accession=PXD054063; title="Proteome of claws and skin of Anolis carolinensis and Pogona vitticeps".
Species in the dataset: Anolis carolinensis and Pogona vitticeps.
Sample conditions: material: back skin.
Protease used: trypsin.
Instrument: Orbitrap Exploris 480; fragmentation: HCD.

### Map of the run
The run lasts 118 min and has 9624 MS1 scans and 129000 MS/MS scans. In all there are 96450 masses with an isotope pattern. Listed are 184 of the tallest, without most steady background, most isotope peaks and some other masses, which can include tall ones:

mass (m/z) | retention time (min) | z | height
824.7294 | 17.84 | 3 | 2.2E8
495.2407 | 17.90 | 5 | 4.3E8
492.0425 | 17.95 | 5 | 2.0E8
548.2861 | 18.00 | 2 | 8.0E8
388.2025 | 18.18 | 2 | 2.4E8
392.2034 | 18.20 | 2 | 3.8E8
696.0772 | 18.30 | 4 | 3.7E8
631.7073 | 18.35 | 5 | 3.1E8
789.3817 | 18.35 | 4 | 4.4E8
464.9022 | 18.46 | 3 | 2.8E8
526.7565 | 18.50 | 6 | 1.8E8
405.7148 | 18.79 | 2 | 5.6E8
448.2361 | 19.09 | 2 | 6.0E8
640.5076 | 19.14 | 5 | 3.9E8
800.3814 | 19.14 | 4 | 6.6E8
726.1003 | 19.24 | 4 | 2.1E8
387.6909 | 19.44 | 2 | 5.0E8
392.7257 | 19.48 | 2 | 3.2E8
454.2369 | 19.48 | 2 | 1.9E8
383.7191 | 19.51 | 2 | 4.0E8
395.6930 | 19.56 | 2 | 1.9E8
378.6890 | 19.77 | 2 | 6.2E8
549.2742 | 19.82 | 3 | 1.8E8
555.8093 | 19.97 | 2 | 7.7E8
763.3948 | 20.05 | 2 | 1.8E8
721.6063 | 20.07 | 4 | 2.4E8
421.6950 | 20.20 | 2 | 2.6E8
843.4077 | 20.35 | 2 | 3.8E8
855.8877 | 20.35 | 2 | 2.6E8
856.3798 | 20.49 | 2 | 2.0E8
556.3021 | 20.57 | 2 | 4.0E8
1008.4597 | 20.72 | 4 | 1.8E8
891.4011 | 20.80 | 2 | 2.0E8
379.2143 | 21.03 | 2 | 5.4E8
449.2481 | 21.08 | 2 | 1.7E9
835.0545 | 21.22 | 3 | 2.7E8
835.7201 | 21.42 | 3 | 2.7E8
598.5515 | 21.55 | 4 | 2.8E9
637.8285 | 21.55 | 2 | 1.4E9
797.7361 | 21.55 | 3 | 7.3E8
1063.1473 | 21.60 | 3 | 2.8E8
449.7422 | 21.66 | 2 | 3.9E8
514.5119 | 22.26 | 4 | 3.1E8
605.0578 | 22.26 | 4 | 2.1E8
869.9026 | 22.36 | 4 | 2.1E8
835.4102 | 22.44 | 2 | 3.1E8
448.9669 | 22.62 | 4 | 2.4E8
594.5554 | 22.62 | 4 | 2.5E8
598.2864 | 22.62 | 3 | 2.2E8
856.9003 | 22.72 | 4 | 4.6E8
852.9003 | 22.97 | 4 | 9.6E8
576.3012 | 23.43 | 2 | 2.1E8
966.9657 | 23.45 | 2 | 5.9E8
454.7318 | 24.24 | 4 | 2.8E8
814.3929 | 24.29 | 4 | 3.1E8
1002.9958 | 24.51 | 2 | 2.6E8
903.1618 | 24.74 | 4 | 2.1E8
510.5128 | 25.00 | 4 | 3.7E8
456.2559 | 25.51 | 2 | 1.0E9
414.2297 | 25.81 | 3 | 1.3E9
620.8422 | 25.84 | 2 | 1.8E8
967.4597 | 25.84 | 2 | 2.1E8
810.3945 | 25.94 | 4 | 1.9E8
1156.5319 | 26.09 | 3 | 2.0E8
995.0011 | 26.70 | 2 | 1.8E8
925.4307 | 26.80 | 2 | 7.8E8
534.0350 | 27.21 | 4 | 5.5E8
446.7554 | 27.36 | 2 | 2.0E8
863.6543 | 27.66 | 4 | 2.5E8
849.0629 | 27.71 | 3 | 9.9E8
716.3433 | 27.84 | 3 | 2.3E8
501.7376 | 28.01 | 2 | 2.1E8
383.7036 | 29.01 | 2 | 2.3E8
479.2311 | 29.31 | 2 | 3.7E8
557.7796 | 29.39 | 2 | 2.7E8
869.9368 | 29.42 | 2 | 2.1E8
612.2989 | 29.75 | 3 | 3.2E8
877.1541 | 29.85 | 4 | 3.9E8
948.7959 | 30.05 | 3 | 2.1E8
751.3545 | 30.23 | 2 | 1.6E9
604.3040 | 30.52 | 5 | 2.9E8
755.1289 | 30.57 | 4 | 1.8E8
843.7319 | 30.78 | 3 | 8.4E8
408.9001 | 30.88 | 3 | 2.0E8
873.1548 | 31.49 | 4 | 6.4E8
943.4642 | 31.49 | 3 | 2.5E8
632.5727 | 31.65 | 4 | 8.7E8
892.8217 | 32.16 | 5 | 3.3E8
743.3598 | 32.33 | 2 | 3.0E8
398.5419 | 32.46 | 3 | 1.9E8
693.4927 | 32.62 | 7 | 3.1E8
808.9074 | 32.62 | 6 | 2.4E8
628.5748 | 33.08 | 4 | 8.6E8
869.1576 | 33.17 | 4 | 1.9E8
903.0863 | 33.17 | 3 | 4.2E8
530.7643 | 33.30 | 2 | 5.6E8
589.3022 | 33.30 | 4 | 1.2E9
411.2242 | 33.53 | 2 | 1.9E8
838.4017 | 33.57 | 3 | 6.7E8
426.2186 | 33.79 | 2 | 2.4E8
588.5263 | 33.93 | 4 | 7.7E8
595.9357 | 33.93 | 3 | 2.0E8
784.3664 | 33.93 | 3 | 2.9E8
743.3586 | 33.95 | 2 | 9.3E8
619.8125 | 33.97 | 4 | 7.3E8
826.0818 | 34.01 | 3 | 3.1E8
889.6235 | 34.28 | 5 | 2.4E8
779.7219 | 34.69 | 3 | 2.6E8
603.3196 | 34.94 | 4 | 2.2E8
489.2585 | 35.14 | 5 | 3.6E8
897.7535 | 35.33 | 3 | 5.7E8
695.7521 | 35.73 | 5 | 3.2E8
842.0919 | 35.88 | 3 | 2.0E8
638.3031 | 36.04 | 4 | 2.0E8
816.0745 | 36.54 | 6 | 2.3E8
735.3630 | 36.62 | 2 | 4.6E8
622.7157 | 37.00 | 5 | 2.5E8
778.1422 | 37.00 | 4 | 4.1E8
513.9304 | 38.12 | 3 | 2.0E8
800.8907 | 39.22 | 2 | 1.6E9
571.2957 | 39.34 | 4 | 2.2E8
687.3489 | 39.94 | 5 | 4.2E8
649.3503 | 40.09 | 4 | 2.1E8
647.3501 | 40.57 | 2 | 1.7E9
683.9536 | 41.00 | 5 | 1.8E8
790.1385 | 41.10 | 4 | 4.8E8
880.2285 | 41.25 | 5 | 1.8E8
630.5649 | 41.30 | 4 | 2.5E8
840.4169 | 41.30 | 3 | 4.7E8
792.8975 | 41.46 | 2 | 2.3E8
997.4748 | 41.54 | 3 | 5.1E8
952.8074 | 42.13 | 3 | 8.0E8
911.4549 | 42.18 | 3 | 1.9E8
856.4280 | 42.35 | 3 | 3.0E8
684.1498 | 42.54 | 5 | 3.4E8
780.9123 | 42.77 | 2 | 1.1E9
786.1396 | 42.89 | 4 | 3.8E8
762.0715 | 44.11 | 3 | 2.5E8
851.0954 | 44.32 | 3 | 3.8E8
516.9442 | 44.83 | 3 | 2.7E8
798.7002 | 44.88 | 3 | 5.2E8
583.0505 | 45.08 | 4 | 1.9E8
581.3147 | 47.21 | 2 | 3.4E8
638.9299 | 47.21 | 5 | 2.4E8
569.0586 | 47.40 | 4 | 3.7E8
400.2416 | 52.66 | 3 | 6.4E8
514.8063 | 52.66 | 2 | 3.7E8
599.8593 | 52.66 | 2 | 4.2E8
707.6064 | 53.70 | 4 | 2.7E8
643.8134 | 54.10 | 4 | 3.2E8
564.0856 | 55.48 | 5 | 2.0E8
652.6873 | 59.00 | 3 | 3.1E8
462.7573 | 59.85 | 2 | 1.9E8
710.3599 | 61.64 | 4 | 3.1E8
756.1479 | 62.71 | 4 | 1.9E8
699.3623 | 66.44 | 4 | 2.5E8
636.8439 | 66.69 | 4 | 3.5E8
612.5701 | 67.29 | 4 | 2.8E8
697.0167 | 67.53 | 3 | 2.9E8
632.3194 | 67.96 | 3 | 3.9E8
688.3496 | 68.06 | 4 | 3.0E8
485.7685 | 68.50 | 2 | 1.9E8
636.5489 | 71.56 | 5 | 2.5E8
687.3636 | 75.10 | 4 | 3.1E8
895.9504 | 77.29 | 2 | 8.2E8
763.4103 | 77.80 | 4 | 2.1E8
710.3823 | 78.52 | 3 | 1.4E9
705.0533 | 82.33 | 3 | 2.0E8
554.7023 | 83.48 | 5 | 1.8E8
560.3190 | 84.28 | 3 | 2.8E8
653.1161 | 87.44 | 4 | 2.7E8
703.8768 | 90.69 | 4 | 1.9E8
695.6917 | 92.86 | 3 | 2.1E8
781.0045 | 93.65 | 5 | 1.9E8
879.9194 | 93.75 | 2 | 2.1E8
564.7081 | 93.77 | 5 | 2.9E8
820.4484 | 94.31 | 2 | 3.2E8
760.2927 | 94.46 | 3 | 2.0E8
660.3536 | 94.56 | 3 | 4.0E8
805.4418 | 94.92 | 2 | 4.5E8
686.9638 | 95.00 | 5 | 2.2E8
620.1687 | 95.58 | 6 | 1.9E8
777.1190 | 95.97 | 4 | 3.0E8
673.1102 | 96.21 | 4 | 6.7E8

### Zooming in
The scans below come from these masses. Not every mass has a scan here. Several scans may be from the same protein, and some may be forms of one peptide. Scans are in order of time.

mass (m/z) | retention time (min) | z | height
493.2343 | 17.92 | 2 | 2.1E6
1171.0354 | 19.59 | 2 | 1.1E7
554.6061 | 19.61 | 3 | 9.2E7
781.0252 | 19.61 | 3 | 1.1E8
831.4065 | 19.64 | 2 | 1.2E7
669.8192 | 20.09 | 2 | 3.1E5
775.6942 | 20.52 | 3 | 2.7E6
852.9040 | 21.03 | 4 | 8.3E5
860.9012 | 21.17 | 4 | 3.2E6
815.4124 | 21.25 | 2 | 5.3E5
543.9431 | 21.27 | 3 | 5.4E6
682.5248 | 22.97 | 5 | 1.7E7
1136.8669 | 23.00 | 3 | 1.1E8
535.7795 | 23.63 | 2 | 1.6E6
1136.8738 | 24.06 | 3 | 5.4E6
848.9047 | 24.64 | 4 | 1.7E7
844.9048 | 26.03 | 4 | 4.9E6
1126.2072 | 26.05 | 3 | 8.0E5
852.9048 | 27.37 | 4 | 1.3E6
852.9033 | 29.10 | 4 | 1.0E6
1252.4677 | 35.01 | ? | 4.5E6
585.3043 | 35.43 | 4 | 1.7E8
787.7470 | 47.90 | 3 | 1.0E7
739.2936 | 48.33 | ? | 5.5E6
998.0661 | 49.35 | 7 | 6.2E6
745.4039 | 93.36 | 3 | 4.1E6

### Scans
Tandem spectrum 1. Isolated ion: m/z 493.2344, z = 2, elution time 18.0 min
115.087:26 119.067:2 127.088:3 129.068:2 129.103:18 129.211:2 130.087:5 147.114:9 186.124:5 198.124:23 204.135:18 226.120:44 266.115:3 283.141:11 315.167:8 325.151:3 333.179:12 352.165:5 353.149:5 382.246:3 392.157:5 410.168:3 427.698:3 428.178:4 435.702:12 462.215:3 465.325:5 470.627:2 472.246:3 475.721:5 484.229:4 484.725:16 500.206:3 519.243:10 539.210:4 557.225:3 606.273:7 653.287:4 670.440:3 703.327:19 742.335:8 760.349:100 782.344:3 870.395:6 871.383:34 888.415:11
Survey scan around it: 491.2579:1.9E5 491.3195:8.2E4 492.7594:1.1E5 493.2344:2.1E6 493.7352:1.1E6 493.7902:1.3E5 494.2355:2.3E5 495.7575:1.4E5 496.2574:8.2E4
Suggested sequence: PQGPSGEEGK, probability 99%
From: Collagen alpha-2(I) chain (COL1A2, A0ABM5GML4)
Peak annotations:
mz,ion
760.349,y8
226.120,b2
871.383,y9-NH3
198.124,a2
703.327,y7
204.135,y2
129.103,y1-H2O
484.725,parent-NH3²⁺
333.179,y3
435.702,y9-H2O²⁺
283.141,b3
888.415,y9
519.243,y5
147.114,y1
742.335,y8-H2O
315.167,y3-H2O
606.273,y6
870.395,y9-H2O
130.087,y1-NH3
352.165,y7²⁺
186.124,y2-H2O
484.229,parent-H2O²⁺
653.287,b7
782.344,b8
557.225,int. PSGEEG
266.115,b3-NH3
462.215,y4

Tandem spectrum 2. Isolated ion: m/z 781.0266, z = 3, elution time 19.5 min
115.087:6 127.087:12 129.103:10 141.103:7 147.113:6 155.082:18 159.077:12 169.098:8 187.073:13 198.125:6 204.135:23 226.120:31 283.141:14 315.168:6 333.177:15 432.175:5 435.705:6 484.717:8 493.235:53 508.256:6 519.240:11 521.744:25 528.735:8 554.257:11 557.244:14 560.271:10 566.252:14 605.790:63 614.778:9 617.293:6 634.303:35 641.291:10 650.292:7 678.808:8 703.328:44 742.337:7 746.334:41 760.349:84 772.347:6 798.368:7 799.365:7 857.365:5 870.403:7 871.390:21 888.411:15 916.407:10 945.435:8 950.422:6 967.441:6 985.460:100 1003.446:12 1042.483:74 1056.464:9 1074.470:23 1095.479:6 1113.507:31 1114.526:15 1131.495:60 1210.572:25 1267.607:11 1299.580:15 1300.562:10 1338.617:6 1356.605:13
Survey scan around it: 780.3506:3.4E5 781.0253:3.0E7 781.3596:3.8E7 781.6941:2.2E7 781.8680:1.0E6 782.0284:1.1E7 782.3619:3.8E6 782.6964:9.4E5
Relative to scan 1, the neutral mass is about 1355.60 Da heavier. Recurring here: that scan's y1, y2, y3, y5, y7, y8 and y9.
Suggested sequence: GETGSKGEP(ox)GSAGPAGPQGPSGEEGK, probability 75%
From: Collagen alpha-2(I) chain (COL1A2, A0ABM5GML4), if the peptide is right
Peak annotations:
mz,ion
985.460,y10
760.349,y8
1042.483,y11
605.790,y13²⁺
1131.495,b13
493.235,y10²⁺
703.328,y7
746.334,b8
634.303,y14²⁺
226.120,int. PQ
1113.507,y12
1210.572,y13
521.744,y11²⁺
1074.470,b12
204.135,y2
871.390,y9-NH3
155.082,int. GP
888.411,y9
1299.580,b15
333.177,y3
283.141,int. GPQ
557.244,b13-H2O²⁺
566.252,b13²⁺
187.073,b2
1356.605,b16
1003.446,b11
127.087,int. GP-CO
159.077,a2
1267.607,y14
519.240,y5
129.103,y1-H2O
560.271,b6
916.407,b10
641.291,b15-H2O²⁺
1056.464,b12-H2O
614.778,b14²⁺
678.808,b16²⁺
484.717,y10-NH3²⁺
169.098,int. PA
528.735,b12-H2O²⁺
141.103,int. PA-CO
742.337,y8-H2O
650.292,b15²⁺
870.403,y9-H2O
798.368,y18²⁺
508.256,int. PAGPQG
967.441,y10-H2O
147.113,y1
198.125,int. PQ-CO
1338.617,y15
315.168,y3-H2O
435.705,y9-H2O²⁺
617.293,b7
432.175,b5

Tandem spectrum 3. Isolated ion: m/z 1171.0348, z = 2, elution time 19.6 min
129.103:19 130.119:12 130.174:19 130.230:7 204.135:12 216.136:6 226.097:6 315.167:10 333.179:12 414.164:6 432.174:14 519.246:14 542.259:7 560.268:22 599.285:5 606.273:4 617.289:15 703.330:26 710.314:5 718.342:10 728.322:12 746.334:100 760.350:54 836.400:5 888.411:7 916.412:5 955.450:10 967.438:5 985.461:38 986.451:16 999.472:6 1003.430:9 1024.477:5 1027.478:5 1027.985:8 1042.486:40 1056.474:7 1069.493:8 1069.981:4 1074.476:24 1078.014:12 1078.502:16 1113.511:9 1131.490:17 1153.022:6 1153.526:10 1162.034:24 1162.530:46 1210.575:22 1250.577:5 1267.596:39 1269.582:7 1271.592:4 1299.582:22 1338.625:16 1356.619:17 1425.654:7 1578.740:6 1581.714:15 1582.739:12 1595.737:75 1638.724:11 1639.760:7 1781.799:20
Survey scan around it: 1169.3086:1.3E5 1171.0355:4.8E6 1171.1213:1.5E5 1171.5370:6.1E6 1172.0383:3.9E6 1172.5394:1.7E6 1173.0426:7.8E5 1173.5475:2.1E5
Compared with scan 1, the neutral mass is about 1355.60 Da heavier. Shared peaks include scan 1's y2, y3, y5, y6, y7, y8 and y9. Shifted by that mass: scan 1's b2 to 1581.714 (b18 here), b3 to 1638.724 (b19 here).
Suggested sequence: GETGSKGEP(ox)GSAGPAGPQGPSGEEGK, probability 75%
From: Collagen alpha-2(I) chain (COL1A2, A0ABM5GML4), if the peptide is right
Peak annotations:
mz,ion
746.334,b8
1595.737,y18
760.350,y8
1162.530,parent-NH3²⁺
1042.486,y11
1267.596,y14
985.461,y10
703.330,y7
1074.476,b12
1162.034,parent-H2O²⁺
560.268,b6
1299.582,b15
1210.575,y13
1781.799,y20
129.103,y1-H2O
1131.490,b13
1356.619,b16
1338.625,y15
1581.714,b18
617.289,b7
519.246,y5
432.174,b5
333.179,y3
728.322,b8-H2O
204.135,y2
1078.014,y24²⁺
1638.724,b19
315.167,y3-H2O
718.342,a8
955.450,y21²⁺
1113.511,y12
1003.430,b11
1027.985,y23²⁺+i
1069.493,y24-NH3²⁺
888.411,y9
1056.474,b12-H2O
542.259,b6-H2O
1425.654,y16
414.164,b5-H2O
216.136,int. SK
599.285,b7-H2O
1027.478,y23²⁺
1250.577,y14-NH3
967.438,y10-H2O
916.412,b10
1024.477,y11-H2O
606.273,y6
1271.592,a15

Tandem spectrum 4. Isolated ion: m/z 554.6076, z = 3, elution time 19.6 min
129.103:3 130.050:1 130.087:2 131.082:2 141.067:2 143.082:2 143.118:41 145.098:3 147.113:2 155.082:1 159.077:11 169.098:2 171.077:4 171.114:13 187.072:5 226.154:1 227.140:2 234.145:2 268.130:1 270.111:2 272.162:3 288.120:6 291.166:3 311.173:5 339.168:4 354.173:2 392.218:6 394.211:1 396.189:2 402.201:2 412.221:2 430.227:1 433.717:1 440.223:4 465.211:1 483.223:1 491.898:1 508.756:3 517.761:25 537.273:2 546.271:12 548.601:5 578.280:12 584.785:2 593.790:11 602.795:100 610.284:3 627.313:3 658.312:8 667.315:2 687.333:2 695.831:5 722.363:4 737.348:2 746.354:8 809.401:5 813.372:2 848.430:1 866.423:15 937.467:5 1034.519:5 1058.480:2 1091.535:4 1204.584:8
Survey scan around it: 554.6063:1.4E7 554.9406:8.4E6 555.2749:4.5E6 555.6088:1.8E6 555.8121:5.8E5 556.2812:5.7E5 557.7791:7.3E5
Suggested sequence: unidentified

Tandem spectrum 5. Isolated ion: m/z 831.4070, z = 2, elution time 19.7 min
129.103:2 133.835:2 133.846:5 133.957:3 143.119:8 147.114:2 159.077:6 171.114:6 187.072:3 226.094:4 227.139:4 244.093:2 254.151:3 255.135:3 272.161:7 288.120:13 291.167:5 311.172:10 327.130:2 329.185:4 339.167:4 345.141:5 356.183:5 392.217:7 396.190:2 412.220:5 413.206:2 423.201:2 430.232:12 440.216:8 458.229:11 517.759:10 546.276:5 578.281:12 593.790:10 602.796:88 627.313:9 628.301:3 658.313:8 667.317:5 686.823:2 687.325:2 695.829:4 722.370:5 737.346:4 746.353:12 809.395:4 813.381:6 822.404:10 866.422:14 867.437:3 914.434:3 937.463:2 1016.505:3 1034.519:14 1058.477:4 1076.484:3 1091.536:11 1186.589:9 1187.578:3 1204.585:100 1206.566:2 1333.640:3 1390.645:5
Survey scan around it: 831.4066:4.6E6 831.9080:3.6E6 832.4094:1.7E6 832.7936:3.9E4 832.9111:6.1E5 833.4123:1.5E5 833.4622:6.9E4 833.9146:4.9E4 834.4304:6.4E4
Suggested sequence: unassigned

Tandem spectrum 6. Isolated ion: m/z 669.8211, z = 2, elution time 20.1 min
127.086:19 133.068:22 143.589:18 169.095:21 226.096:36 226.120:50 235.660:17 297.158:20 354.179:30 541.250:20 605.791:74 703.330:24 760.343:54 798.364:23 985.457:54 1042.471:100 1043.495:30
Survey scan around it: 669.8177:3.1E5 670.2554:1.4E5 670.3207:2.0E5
Suggested sequence: AGPAGPQGPSGEEGK, probability 90%
From: Collagen alpha-2(I) chain (COL1A2, A0ABM5GML4)
Peak annotations:
mz,ion
605.791,y13²⁺
985.457,y10
760.343,y8
226.120,b3
354.179,b5
703.330,y7
297.158,b4

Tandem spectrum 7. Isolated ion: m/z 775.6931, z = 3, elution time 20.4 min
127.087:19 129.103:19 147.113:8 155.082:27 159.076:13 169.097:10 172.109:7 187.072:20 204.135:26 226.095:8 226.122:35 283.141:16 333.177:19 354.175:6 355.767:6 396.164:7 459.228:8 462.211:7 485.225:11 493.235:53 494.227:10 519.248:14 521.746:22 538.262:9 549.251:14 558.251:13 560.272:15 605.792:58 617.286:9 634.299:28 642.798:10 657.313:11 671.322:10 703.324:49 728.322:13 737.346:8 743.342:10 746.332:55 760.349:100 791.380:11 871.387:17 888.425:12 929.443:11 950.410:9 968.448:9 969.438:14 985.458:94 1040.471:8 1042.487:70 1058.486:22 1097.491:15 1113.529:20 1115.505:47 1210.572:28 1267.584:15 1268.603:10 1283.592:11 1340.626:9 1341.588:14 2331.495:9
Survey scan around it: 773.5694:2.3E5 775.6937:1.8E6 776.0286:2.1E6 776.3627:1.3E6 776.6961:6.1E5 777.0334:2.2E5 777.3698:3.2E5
Against scan 6, this peptide measures about 986.43 Da heavier. Shared peaks include that scan's y7, y8, y10 and y13²⁺. Shifted by that mass: scan 6's b4 to 1283.592 (b15 here), b5 to 1340.626 (b16 here).
Suggested sequence: GETGSKGEPGSAGPAGPQGPSGEEGK, probability 99%
From: Collagen alpha-2(I) chain (COL1A2, A0ABM5GML4)
Peak annotations:
mz,ion
760.349,y8
985.458,y10
1042.487,y11
605.792,y13²⁺
746.332,b8
493.235,y10²⁺
703.324,y7
1115.505,b13
226.122,int. PQ
634.299,y14²⁺
1210.572,y13
155.082,int. PG
204.135,y2
1058.486,b12
521.746,y11²⁺
187.072,b2
1113.529,y12
129.103,y1-H2O
127.087,int. PG-CO
333.177,y3
871.387,y9-NH3
283.141,int. GPQ
1097.491,b13-H2O
560.272,b6
1267.584,y14
519.248,y5
549.251,b13-H2O²⁺
969.438,b11-H2O
728.322,b8-H2O
558.251,b13²⁺
159.076,a2
485.225,b11-H2O²⁺
1283.592,b15
169.097,int. PA
494.227,b11²⁺
1340.626,b16
968.448,y10-NH3
617.286,b7
1040.471,b12-H2O
147.113,y1
462.211,y4

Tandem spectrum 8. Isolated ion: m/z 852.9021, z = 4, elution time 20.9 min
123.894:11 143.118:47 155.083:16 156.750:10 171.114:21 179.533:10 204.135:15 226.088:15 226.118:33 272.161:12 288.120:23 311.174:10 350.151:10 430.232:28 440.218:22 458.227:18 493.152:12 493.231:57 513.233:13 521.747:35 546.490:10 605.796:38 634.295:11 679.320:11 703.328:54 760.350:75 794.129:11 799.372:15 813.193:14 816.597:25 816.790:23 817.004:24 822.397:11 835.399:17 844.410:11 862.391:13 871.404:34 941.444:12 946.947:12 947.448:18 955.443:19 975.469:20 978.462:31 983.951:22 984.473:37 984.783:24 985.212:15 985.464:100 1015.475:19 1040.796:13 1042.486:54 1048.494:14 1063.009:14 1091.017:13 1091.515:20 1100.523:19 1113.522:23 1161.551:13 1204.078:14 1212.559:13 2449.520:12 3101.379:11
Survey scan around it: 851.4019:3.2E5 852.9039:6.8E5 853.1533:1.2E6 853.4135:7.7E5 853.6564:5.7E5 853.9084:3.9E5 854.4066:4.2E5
Suggested sequence: GLTGEP(ox)GPAGSKGETGSKGEP(ox)GSAGPAGPQGPSGEEGK, probability 30%
From: Collagen alpha-2(I) chain (COL1A2, A0ABM5GML4), if the peptide is right
Peak annotations:
mz,ion
985.464,y10
760.350,y8
493.231,y10²⁺
1042.486,y11
703.328,y7
143.118,a2
605.796,y13²⁺
984.473,y33³⁺
521.747,y11²⁺
226.118,int. PQ
430.232,a5
1113.522,y12
288.120,int. TGE
983.951,b22-NH3²⁺
440.218,b5-H2O
171.114,b2
1091.515,b25-NH3²⁺
955.443,y21²⁺
458.227,b5
947.448,y21-NH3²⁺+i
835.399,b10-H2O
155.083,int. GP
204.135,y2
513.233,y11-NH3²⁺
1212.559,b28²⁺
1091.017,b25-H2O²⁺
946.947,y21-NH3²⁺
272.161,b3
634.295,y14²⁺
311.174,b4-H2O

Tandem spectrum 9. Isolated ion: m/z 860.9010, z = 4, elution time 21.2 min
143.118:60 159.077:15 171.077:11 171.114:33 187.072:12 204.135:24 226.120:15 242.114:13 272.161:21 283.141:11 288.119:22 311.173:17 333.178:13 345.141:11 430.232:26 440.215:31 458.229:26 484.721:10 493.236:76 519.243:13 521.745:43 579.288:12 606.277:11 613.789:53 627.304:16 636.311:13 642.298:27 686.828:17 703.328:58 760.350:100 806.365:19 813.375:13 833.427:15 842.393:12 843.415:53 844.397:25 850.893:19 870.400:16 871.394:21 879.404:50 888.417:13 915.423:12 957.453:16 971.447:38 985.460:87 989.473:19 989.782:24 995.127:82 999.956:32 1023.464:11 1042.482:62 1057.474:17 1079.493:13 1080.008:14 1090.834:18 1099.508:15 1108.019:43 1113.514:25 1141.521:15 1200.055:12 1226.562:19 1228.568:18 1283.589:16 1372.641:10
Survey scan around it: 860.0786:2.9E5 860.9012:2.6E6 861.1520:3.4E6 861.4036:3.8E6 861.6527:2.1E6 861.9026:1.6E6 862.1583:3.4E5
Suggested sequence: GLTGEP(ox)GP(ox)AGSKGETGSKGEP(ox)GSAGP(ox)AGPQGPSGEEGK, probability 30%
From: Collagen alpha-2(I) chain (COL1A2, A0ABM5GML4), if the peptide is right
Peak annotations:
mz,ion
760.350,y8
985.460,y10
995.127,y33³⁺
493.236,y10²⁺
1042.482,y11
143.118,a2
703.328,y7
613.789,y13²⁺
1108.019,b25²⁺
521.745,y11²⁺
171.114,b2
440.215,b5-H2O
642.298,y14²⁺
458.229,b5
430.232,a5
1113.514,y12
204.135,y2
288.119,int. TGE
272.161,b3
1226.562,y13
806.365,y18²⁺
1228.568,b28²⁺
1090.834,y36³⁺
311.173,b4-H2O
870.400,y9-H2O
957.453,y32³⁺
1283.589,y14
159.077,int. TG
226.120,int. PQ
1141.521,y25-H2O²⁺
1099.508,b25-NH3²⁺
519.243,y5
242.114,int. GP(ox)A
333.178,y3
888.417,y9
1079.493,b24²⁺
842.393,b19-NH3²⁺
1200.055,b27²⁺
915.423,b20²⁺
187.072,int. GE
345.141,int. GETG
283.141,int. GPQ
171.077,int. P(ox)G
606.277,y6
484.721,y10-NH3²⁺

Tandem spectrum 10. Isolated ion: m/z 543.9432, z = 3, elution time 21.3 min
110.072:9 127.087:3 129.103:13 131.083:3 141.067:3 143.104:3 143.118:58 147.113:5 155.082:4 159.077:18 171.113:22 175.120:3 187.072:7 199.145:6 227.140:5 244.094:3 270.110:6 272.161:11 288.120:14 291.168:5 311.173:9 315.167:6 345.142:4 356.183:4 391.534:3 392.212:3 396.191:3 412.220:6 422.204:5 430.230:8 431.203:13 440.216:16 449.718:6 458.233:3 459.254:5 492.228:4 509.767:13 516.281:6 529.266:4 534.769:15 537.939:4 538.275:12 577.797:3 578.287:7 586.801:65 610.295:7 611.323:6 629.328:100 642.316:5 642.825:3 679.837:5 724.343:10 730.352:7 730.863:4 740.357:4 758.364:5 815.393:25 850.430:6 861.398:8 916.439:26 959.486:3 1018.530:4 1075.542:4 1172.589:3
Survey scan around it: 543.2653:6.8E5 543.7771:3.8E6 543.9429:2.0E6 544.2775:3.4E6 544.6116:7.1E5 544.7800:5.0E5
Suggested sequence: GLTGEPGPAGSKGETGSK, probability 99%
From: Collagen alpha-2(I) chain (COL1A2, A0ABM5GML4)
Peak annotations:
mz,ion
586.801,y13²⁺
143.118,a2
171.113,b2
159.077,int. TG
440.216,b5-H2O
288.120,int. TGE
509.767,y11²⁺
129.103,y1-H2O
538.275,y12²⁺
272.161,b3
311.173,b4-H2O
430.230,a5
578.287,y6
187.072,int. GE
730.352,y16²⁺
850.430,y9
315.167,int. KGE
270.110,int. TGE-H2O
679.837,y15²⁺
147.113,y1
291.168,y3
642.316,y14-H2O²⁺
537.939,parent-H2O³⁺
1075.542,y12
345.142,int. GETG
529.266,y12-H2O²⁺
155.082,int. PG
1018.530,y11
127.087,int. PG-CO
577.797,y13-H2O²⁺
131.083,int. TG-CO
1172.589,y13
141.067,int. TG-H2O
392.212,y4
458.233,b5

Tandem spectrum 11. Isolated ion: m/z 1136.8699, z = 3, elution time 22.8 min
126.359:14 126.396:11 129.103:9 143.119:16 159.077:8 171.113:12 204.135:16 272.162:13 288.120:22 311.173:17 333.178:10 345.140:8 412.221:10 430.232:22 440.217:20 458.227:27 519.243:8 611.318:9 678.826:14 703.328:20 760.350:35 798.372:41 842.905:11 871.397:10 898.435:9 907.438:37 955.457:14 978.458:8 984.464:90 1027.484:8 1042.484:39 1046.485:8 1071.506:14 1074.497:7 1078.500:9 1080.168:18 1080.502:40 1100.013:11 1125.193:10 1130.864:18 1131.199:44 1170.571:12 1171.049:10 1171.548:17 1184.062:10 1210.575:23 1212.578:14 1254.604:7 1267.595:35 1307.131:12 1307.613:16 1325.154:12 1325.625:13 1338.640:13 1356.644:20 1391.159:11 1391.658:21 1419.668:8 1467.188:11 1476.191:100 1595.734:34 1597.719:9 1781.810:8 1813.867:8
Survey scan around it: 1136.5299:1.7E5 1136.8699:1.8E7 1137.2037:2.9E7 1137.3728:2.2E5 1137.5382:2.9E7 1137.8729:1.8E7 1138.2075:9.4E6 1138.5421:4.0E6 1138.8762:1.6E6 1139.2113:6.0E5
Compared with scan 7, the neutral mass is about 1083.53 Da heavier. Recurring here: scan 7's y2, y3, y5, y7, y8, y11, y13 and y14. Shifted by that mass, divided by the ion's charge: that scan's b13²⁺ to 1100.013 (b25²⁺ here).
Suggested sequence: GLTGEP(ox)GPAGSKGETGSKGEP(ox)GSAGPAGPQGPSGEEGK, probability 75%
From: Collagen alpha-2(I) chain (COL1A2, A0ABM5GML4), if the peptide is right
Peak annotations:
mz,ion
1476.191,y33²⁺
1131.199,parent-NH3³⁺
798.372,y18²⁺
1080.502,y36³⁺+i
1042.484,y11
907.438,b20²⁺
1267.595,y14
760.350,y8
1595.734,y18
458.227,b5
1210.575,y13
288.120,int. TGE
430.232,a5
1391.658,y31²⁺+i
440.217,b5-H2O
703.328,y7
1130.864,parent-H2O³⁺
1080.168,y36³⁺
311.173,b4-H2O
204.135,y2
143.119,a2
955.457,y21²⁺
1212.578,b28²⁺
1071.506,b24²⁺
1338.640,y15
272.162,b3
171.113,b2
1100.013,b25²⁺
1467.188,y33-H2O²⁺
1391.159,y31²⁺
1184.062,b27²⁺
333.178,y3
898.435,b20-H2O²⁺
129.103,y1-H2O
1046.485,y35³⁺
345.140,int. GETG
519.243,y5
1419.668,y32²⁺
1813.867,b20
159.077,int. TG
1781.810,y20
1027.484,y23²⁺
1254.604,b14

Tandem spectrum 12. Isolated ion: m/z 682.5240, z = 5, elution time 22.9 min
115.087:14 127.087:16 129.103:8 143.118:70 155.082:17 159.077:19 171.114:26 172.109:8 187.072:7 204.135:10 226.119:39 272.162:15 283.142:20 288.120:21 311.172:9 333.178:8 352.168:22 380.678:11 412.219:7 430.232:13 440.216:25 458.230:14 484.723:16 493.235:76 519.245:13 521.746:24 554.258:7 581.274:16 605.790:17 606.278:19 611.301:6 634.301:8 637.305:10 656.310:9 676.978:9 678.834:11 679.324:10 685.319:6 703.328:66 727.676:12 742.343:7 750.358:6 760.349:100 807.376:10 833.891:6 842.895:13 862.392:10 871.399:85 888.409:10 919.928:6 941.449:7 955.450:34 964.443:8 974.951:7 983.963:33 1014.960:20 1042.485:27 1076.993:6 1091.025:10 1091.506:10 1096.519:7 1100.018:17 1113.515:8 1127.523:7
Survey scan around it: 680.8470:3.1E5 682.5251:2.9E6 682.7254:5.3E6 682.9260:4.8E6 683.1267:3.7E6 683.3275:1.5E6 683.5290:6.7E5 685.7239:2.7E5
Suggested sequence: GLTGEP(ox)GPAGSKGETGSKGEP(ox)GSAGPAGPQGPSGEEGK, probability 30%
From: Collagen alpha-2(I) chain (COL1A2, A0ABM5GML4), if the peptide is right
Peak annotations:
mz,ion
760.349,y8
493.235,y10²⁺
143.118,a2
703.328,y7
226.119,int. PQ
955.450,y21²⁺
983.963,b22-NH3²⁺
1042.485,y11
171.114,b2
440.216,b5-H2O
521.746,y11²⁺
352.168,y7²⁺
288.120,int. TGE
283.142,int. GPQ
159.077,int. TG
606.278,y6
1100.018,b25²⁺
605.790,y13²⁺
155.082,int. GP
127.087,int. GP-CO
484.723,y10-NH3²⁺
272.162,b3
458.230,b5
519.245,y5
430.232,a5
380.678,y8²⁺
204.135,y2
888.409,y9
1091.506,b25-NH3²⁺
637.305,y21³⁺
311.172,b4-H2O
1113.515,y12
333.178,y3
129.103,y1-H2O
634.301,y14²⁺
742.343,y8-H2O
187.072,int. GE
750.358,b17²⁺
685.319,y23³⁺

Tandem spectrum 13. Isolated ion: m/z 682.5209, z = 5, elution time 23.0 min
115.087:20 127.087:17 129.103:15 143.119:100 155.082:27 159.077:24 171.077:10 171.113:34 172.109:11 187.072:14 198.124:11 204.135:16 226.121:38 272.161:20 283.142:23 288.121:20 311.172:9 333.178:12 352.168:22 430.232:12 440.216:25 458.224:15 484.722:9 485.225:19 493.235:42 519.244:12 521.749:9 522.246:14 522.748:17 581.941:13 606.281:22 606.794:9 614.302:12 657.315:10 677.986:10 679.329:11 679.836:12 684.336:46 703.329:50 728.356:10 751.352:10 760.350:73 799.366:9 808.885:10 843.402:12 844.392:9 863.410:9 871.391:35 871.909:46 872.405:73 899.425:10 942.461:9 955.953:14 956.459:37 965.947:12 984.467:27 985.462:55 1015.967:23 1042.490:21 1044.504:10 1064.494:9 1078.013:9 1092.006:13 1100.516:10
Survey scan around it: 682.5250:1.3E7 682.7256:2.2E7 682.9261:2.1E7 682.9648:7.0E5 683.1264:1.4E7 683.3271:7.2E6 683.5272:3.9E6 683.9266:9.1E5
Suggested sequence: GLTGEPGPAGSKGETGSKGEP(ox)GSAGP(ox)AGPQGPSGEEGK, probability 10%; alternatively GLTGEP(ox)GPAGSKGETGSKGEP(ox)GSAGPAGPQGPSGEEGK, probability 10%; alternatively GLTGEP(ox)GPAGSKGETGSKGEPGSAGP(ox)AGPQGPSGEEGK, probability 10%
From: Collagen alpha-2(I) chain (COL1A2, A0ABM5GML4), if the peptide is right
Peak annotations for the leading candidate:
mz,ion
143.119,a2
760.350,y8
985.462,y10
703.329,y7
493.235,y10²⁺
226.121,int. PQ
871.391,y9-NH3
171.113,b2
984.467,b22²⁺
155.082,int. PG
440.216,b5-H2O
159.077,int. TG
283.142,int. GPQ
352.168,y7²⁺
606.281,y6
1042.490,y11
288.121,int. TGE
272.161,b3
127.087,int. PG-CO
204.135,y2
458.224,b5
129.103,y1-H2O
955.953,b21²⁺
187.072,int. GE
1092.006,b25²⁺
333.178,y3
519.244,y5
430.232,a5
198.124,int. PQ-CO
728.356,b25³⁺
171.077,int. P(ox)G
899.425,b20²⁺
521.749,y11²⁺
484.722,y10-NH3²⁺
311.172,b4-H2O

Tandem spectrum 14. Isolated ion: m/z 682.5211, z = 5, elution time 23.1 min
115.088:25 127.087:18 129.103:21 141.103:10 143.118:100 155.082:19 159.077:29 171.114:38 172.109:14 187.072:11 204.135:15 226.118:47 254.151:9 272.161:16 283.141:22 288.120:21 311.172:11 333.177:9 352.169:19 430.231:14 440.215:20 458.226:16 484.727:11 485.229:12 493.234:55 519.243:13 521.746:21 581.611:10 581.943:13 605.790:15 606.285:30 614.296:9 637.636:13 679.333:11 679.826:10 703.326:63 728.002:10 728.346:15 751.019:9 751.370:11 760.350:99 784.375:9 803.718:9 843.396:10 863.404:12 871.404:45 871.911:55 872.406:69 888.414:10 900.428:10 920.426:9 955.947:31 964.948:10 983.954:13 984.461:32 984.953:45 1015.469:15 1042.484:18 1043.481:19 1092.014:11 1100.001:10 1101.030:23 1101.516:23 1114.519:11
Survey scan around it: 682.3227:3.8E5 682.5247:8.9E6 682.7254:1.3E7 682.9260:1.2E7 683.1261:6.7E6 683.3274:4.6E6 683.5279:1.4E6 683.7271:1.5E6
Suggested sequence: no peptide assigned

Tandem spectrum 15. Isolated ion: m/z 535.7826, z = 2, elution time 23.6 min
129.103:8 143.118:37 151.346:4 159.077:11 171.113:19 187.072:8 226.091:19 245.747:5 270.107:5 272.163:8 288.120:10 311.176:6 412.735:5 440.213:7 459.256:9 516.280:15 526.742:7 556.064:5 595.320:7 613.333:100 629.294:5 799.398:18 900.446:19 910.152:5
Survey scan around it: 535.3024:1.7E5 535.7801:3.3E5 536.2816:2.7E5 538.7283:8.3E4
Relative to scan 10, the neutral mass is about 559.26 Da lighter. Recurring here: that scan's b2 and b3. Moved by the same mass: that scan's y12 to 516.280 (y6 here), y13 to 613.333 (y7 here).
Suggested sequence: GLTGEPGPAGSK, probability 90%
From: Collagen alpha-2(I) chain (COL1A2, A0ABM5GML4)
Peak annotations:
mz,ion
613.333,y7
143.118,a2
900.446,y10
171.113,b2
799.398,y9
516.280,y6
159.077,int. TG
288.120,int. TGE
459.256,y5
129.103,y1-H2O
187.072,int. GE
272.163,b3
440.213,b5-H2O
595.320,y7-H2O
311.176,b4-H2O
270.107,int. TGE-H2O

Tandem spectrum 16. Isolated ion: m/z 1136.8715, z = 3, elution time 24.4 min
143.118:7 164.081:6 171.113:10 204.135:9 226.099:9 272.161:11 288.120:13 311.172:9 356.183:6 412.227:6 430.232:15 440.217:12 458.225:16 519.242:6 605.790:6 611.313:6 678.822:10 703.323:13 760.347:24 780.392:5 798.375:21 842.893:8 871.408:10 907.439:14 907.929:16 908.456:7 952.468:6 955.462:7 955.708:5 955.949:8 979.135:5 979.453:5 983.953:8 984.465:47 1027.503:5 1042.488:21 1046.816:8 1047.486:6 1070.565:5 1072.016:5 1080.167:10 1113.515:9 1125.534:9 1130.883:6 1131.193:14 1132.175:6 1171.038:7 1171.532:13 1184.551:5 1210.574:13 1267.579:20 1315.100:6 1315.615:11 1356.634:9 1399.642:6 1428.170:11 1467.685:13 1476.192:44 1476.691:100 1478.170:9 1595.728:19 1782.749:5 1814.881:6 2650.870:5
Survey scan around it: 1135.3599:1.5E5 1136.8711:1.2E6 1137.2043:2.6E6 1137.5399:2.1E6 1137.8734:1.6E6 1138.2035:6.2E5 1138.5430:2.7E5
Suggested sequence: no reliable match

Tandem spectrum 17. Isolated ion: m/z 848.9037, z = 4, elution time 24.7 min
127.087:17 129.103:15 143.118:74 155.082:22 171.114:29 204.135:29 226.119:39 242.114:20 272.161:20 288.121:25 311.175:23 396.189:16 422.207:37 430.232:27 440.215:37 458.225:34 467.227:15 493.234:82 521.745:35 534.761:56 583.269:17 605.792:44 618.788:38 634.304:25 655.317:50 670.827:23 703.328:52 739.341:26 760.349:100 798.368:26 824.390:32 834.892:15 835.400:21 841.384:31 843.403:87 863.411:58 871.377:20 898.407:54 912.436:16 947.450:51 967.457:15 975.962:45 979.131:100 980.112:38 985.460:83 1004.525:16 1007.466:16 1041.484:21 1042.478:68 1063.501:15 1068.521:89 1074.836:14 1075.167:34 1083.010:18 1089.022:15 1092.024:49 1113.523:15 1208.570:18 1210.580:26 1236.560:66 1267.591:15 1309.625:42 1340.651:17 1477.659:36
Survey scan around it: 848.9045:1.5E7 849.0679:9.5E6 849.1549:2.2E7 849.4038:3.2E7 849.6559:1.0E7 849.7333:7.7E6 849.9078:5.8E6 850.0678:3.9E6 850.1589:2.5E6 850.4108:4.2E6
Suggested sequence: GLTGEPGPAGSKGETGSKGEP(ox)GSAGPAGPQGPSGEEGK, probability 20%; alternatively GLTGEP(ox)GPAGSKGETGSKGEPGSAGPAGPQGPSGEEGK, probability 15%
From: Collagen alpha-2(I) chain (COL1A2, A0ABM5GML4), if the peptide is right
Peak annotations for the leading candidate:
mz,ion
979.131,y33³⁺
760.349,y8
985.460,y10
493.234,y10²⁺
143.118,a2
1042.478,y11
703.328,y7
947.450,b21-NH3²⁺
1092.024,b25²⁺
975.962,b22-NH3²⁺
605.792,y13²⁺
226.119,int. PQ
440.215,b5-H2O
521.745,y11²⁺
1075.167,y36³⁺+i
458.225,b5
204.135,y2
171.114,b2
430.232,a5
798.368,y18²⁺
1210.580,y13
634.304,y14²⁺
288.121,int. TGE
311.175,b4-H2O
155.082,int. PG
871.377,y9-NH3
272.161,b3
242.114,int. GPS
1083.010,b25-H2O²⁺
127.087,int. PG-CO
129.103,y1-H2O
1063.501,b24²⁺
1267.591,y14
967.457,y10-H2O
467.227,int. PQGPS
1113.523,y12
1074.836,y36³⁺

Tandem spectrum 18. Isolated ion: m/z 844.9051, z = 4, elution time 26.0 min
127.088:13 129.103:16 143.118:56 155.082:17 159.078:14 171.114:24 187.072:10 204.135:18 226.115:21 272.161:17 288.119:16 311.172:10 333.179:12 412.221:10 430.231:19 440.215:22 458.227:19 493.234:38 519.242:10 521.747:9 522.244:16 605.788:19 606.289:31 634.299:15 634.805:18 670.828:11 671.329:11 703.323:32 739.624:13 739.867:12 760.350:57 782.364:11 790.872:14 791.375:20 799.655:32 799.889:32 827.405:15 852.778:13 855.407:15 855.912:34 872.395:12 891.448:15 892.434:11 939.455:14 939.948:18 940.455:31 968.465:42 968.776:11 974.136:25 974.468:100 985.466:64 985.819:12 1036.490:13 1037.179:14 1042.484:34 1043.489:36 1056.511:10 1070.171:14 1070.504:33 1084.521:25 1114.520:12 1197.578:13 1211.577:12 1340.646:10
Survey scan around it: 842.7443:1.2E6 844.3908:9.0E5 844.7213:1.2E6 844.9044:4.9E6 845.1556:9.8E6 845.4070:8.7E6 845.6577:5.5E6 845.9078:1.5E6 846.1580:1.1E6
Against scan 7, this peptide measures about 1051.53 Da heavier. Shared peaks include scan 7's y7, y8, y10, y10²⁺, y11, y11²⁺, y13²⁺ and y14²⁺.
Suggested sequence: GLTGEPGPAGSKGETGSKGEPGSAGPAGPQGPSGEEGK, probability 90%
From: Collagen alpha-2(I) chain (COL1A2, A0ABM5GML4)
Peak annotations:
mz,ion
985.466,y10
760.350,y8
143.118,a2
493.234,y10²⁺
1043.489,y11+i
1042.484,y11
703.323,y7
940.455,b21-NH3²⁺+2i
171.114,b2
440.215,b5-H2O
458.227,b5
605.788,y13²⁺
430.231,a5
204.135,y2
939.948,b21-NH3²⁺+i
634.805,y14²⁺+i
272.161,b3
288.119,int. TGE
129.103,y1-H2O
634.299,y14²⁺
939.455,b21-NH3²⁺
333.179,y3
311.172,b4-H2O
412.221,int. KGEP
519.242,y5
521.747,y11²⁺

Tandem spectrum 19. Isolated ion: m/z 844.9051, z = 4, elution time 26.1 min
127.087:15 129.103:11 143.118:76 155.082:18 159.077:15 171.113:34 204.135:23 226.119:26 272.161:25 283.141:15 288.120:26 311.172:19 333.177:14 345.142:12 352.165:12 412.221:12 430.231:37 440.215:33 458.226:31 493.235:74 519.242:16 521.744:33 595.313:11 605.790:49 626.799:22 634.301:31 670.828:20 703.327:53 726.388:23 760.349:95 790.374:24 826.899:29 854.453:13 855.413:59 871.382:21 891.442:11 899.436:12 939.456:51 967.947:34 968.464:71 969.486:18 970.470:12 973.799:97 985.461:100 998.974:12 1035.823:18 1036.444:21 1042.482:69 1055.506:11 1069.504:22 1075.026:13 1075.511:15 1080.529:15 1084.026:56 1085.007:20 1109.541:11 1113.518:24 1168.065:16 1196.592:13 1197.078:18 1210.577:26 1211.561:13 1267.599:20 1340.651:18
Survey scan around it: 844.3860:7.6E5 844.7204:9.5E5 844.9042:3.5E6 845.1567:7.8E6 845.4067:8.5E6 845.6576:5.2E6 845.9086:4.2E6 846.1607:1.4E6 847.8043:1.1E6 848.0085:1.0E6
The same precursor as scan 18 and at about the same time. Recurring here: scan 18's y7, y8, y10, y10²⁺, y11, y11²⁺, y13²⁺ and y14²⁺.
Suggested sequence: GLTGEPGPAGSKGETGSKGEPGSAGPAGPQGPSGEEGK, probability 90%
From: Collagen alpha-2(I) chain (COL1A2, A0ABM5GML4)
Peak annotations:
mz,ion
985.461,y10
973.799,y33³⁺
760.349,y8
143.118,a2
493.235,y10²⁺
1042.482,y11
1084.026,b25²⁺
703.327,y7
939.456,b21-NH3²⁺
605.790,y13²⁺
430.231,a5
171.113,b2
521.744,y11²⁺
440.215,b5-H2O
634.301,y14²⁺
458.226,b5
1210.577,y13
288.120,int. TGE
226.119,int. PQ
272.161,b3
790.374,y18²⁺
1113.518,y12
204.135,y2
1069.504,y36³⁺
871.382,y9-NH3
1267.599,y14
311.172,b4-H2O
1035.823,y35³⁺
155.082,int. PG
519.242,y5
1168.065,b27²⁺
127.087,int. PG-CO
159.077,int. TG
1075.511,b25-NH3²⁺
283.141,int. GPQ
333.177,y3
345.142,int. GETG
899.436,b20²⁺
352.165,y7²⁺
412.221,int. KGEP
1055.506,b24²⁺
129.103,y1-H2O

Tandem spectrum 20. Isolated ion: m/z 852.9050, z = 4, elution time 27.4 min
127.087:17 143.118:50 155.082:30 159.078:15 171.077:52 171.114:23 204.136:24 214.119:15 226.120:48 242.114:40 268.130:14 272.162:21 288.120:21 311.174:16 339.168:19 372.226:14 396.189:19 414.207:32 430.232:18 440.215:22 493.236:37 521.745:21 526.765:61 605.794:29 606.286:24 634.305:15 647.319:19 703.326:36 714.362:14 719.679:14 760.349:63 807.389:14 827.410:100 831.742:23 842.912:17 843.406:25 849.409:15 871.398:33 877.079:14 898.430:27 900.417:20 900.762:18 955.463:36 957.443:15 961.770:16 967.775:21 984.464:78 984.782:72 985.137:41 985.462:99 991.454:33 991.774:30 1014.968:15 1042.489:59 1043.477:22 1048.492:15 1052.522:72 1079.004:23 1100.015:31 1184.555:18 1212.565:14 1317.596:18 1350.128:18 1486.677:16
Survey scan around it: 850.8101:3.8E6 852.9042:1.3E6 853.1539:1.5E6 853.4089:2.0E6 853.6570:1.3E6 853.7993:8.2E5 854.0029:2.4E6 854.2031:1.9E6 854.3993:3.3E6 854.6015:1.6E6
Suggested sequence: GLTGEP(ox)GPAGSKGETGSKGEP(ox)GSAGPAGPQGPSGEEGK, probability 30%
From: Collagen alpha-2(I) chain (COL1A2, A0ABM5GML4), if the peptide is right
Peak annotations:
mz,ion
985.462,y10
984.464,y33³⁺
760.349,y8
1042.489,y11
143.118,a2
226.120,int. GPA
242.114,int. GPS
493.236,y10²⁺
703.326,y7
955.463,y21²⁺
1100.015,b25²⁺
605.794,y13²⁺
898.430,b20-H2O²⁺
204.136,y2
171.114,b2
440.215,b5-H2O
288.120,int. TGE
272.162,b3
521.745,y11²⁺
339.168,int. P(ox)GPA
396.189,int. P(ox)GPAG
842.912,b19²⁺
311.174,b4-H2O
634.305,y14²⁺
1212.565,b28²⁺
268.130,int. P(ox)GP

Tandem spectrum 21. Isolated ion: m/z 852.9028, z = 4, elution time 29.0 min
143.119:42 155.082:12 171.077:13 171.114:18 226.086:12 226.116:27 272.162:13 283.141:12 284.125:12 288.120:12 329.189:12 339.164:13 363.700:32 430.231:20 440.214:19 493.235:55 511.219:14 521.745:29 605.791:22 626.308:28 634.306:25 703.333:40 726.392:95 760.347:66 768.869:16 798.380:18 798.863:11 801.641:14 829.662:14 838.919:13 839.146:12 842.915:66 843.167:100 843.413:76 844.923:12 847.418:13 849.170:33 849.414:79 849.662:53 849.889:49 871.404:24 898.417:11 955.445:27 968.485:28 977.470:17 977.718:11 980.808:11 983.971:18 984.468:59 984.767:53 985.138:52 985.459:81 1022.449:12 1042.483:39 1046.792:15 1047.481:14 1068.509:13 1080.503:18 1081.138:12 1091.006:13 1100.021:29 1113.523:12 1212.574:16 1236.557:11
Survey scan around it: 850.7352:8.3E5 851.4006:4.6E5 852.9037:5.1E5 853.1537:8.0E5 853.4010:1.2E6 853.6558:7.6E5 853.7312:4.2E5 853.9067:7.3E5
Suggested sequence: GLTGEP(ox)GPAGSKGETGSKGEP(ox)GSAGPAGPQGPSGEEGK, probability 30%
From: Collagen alpha-2(I) chain (COL1A2, A0ABM5GML4), if the peptide is right
Peak annotations:
mz,ion
985.459,y10
843.413,b19²⁺+i
760.347,y8
842.915,b19²⁺
984.468,y33³⁺
493.235,y10²⁺
143.119,a2
703.333,y7
1042.483,y11
1100.021,b25²⁺
521.745,y11²⁺
955.445,y21²⁺
634.306,y14²⁺
605.791,y13²⁺
440.214,b5-H2O
171.114,b2
983.971,b22-NH3²⁺
798.380,y18²⁺
1212.574,b28²⁺
1091.006,b25-H2O²⁺
272.162,b3
283.141,int. GPQ
1113.523,y12
329.189,b4
288.120,int. TGE
898.417,b20-H2O²⁺

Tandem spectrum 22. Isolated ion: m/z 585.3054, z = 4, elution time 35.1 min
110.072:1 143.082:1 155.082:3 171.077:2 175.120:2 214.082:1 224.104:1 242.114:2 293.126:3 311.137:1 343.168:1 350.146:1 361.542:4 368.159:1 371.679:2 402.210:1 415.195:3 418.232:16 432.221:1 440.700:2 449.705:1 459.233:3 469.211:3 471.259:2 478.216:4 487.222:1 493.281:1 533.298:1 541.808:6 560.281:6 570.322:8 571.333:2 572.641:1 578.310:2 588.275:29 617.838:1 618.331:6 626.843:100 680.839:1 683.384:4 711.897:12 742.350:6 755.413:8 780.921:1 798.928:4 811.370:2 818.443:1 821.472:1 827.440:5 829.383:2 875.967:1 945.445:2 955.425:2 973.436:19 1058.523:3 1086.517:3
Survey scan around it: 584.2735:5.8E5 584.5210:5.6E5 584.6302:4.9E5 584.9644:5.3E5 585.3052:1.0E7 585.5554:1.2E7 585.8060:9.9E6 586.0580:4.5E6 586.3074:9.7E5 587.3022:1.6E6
Suggested sequence: RGSTGEPGSSGLP(ox)GPAGLRGVP(ox)GSR, probability 75%
From: Collagen alpha-2(I) chain (COL1A2, A0ABM5GML4), if the peptide is right
Peak annotations:
mz,ion
626.843,y13²⁺
588.275,b6
973.436,b11
418.232,y13³⁺
711.897,y15²⁺
570.322,y12²⁺
755.413,y16²⁺
541.808,y11²⁺
618.331,y13-NH3²⁺
742.350,b8
560.281,a6
827.440,y18²⁺
798.928,y17²⁺
683.384,y14²⁺
478.216,b11-H2O²⁺
361.542,y11³⁺
1086.517,b12
155.082,int. PG
415.195,b9²⁺
1058.523,a12
459.233,b5
955.425,b11-H2O
242.114,int. PGS
171.077,int. P(ox)G
829.383,b9
175.120,y1
945.445,a11
811.370,b9-H2O
371.679,b8²⁺
224.104,int. PGS-H2O
432.221,y4
875.967,y19²⁺
617.838,y13-H2O²⁺
449.705,b10-H2O²⁺
143.082,int. P(ox)G-CO
533.298,y11-NH3²⁺
343.168,b7²⁺
487.222,b11²⁺
402.210,b4
493.281,y10²⁺

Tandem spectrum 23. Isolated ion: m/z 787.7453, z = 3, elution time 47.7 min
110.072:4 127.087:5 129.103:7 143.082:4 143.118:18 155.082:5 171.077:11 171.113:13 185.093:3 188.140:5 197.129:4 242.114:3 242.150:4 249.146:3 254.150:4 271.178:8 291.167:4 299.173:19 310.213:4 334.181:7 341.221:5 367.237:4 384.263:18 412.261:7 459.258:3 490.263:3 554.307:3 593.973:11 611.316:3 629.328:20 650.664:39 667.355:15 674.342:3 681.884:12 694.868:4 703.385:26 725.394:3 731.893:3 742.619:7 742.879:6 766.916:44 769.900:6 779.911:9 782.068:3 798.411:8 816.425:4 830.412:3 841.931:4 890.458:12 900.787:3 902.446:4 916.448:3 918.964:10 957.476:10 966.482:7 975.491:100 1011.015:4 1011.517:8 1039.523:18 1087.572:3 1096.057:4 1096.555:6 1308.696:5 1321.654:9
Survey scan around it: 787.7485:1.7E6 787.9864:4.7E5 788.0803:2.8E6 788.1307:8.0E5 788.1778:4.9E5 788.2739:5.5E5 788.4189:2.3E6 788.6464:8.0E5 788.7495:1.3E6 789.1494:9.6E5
Suggested sequence: GILGAP(ox)GPSGPAGARGLTGEP(ox)GPAGSK, probability 75%
From: Collagen alpha-2(I) chain (COL1A2, A0ABM5GML4), if the peptide is right
Peak annotations:
mz,ion
975.491,y22²⁺
629.328,y7
1039.523,y24²⁺
143.118,a2
384.263,a5
171.113,b2
890.458,y20²⁺
171.077,int. P(ox)G
918.964,y21²⁺
1011.517,y11-H2O
798.411,y18²⁺
412.261,b5
966.482,y22-H2O²⁺
129.103,y1-H2O
769.900,y17²⁺
1096.555,y25²⁺+i
155.082,int. GP
341.221,b4
127.087,int. GP-CO
291.167,y3
841.931,y19²⁺
1011.015,y23²⁺
242.150,int. LGA
143.082,int. P(ox)G-CO
1096.057,y25²⁺
782.068,parent-NH3³⁺
242.114,int. GAP(ox)
916.448,y10
459.258,y5
611.316,y7-H2O
185.093,int. AP(ox)

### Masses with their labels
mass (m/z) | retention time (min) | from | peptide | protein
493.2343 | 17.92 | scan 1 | PQGPSGEEGK | COL1A2
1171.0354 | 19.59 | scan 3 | GETGSKGEP(ox)GSAGPAGPQGPSGEEGK (uncertain) | COL1A2, if the peptide is right
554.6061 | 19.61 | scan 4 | unknown | -
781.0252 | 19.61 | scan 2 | GETGSKGEP(ox)GSAGPAGPQGPSGEEGK (uncertain) | COL1A2, if the peptide is right
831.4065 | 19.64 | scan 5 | unknown | -
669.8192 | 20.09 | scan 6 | AGPAGPQGPSGEEGK | COL1A2
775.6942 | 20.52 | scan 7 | GETGSKGEPGSAGPAGPQGPSGEEGK | COL1A2
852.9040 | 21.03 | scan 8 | GLTGEP(ox)GPAGSKGETGSKGEP(ox)GSAGPAGPQGPSGEEGK (only a guess) | COL1A2, if the peptide is right
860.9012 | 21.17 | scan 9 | GLTGEP(ox)GP(ox)AGSKGETGSKGEP(ox)GSAGP(ox)AGPQGPSGEEGK (only a guess) | COL1A2, if the peptide is right
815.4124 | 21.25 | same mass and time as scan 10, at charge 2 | GLTGEPGPAGSKGETGSK | COL1A2
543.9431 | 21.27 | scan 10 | GLTGEPGPAGSKGETGSK | COL1A2
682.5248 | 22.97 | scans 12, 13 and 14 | GLTGEP(ox)GPAGSKGETGSKGEP(ox)GSAGPAGPQGPSGEEGK (only a guess) | COL1A2, if the peptide is right
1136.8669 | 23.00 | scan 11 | GLTGEP(ox)GPAGSKGETGSKGEP(ox)GSAGPAGPQGPSGEEGK (uncertain) | COL1A2, if the peptide is right
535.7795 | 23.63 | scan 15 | GLTGEPGPAGSK | COL1A2
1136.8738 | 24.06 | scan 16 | unknown | -
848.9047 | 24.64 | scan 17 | GLTGEPGPAGSKGETGSKGEP(ox)GSAGPAGPQGPSGEEGK (only a guess) | COL1A2, if the peptide is right
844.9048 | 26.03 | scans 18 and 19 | GLTGEPGPAGSKGETGSKGEPGSAGPAGPQGPSGEEGK | COL1A2
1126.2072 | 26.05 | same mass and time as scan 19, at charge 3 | GLTGEPGPAGSKGETGSKGEPGSAGPAGPQGPSGEEGK | COL1A2
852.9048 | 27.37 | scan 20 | GLTGEP(ox)GPAGSKGETGSKGEP(ox)GSAGPAGPQGPSGEEGK (only a guess) | COL1A2, if the peptide is right
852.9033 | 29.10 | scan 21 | GLTGEP(ox)GPAGSKGETGSKGEP(ox)GSAGPAGPQGPSGEEGK (only a guess) | COL1A2, if the peptide is right
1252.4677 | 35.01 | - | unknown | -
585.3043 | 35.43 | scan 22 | RGSTGEPGSSGLP(ox)GPAGLRGVP(ox)GSR (uncertain) | COL1A2, if the peptide is right
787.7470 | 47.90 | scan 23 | GILGAP(ox)GPSGPAGARGLTGEP(ox)GPAGSK (uncertain) | COL1A2, if the peptide is right
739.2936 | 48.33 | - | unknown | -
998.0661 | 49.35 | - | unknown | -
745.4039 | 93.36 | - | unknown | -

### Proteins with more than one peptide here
- Scans 1, 6, 7, 10, 15, 18 and 19: 6 peptides of Collagen alpha-2(I) chain (COL1A2, A0ABM5GML4). These scans cover residues 324-361 of its 1345 residues. Scans 2, 3, 8, 9, 11, 12, 13, 17, 20, 21, 22 and 23 may belong here too.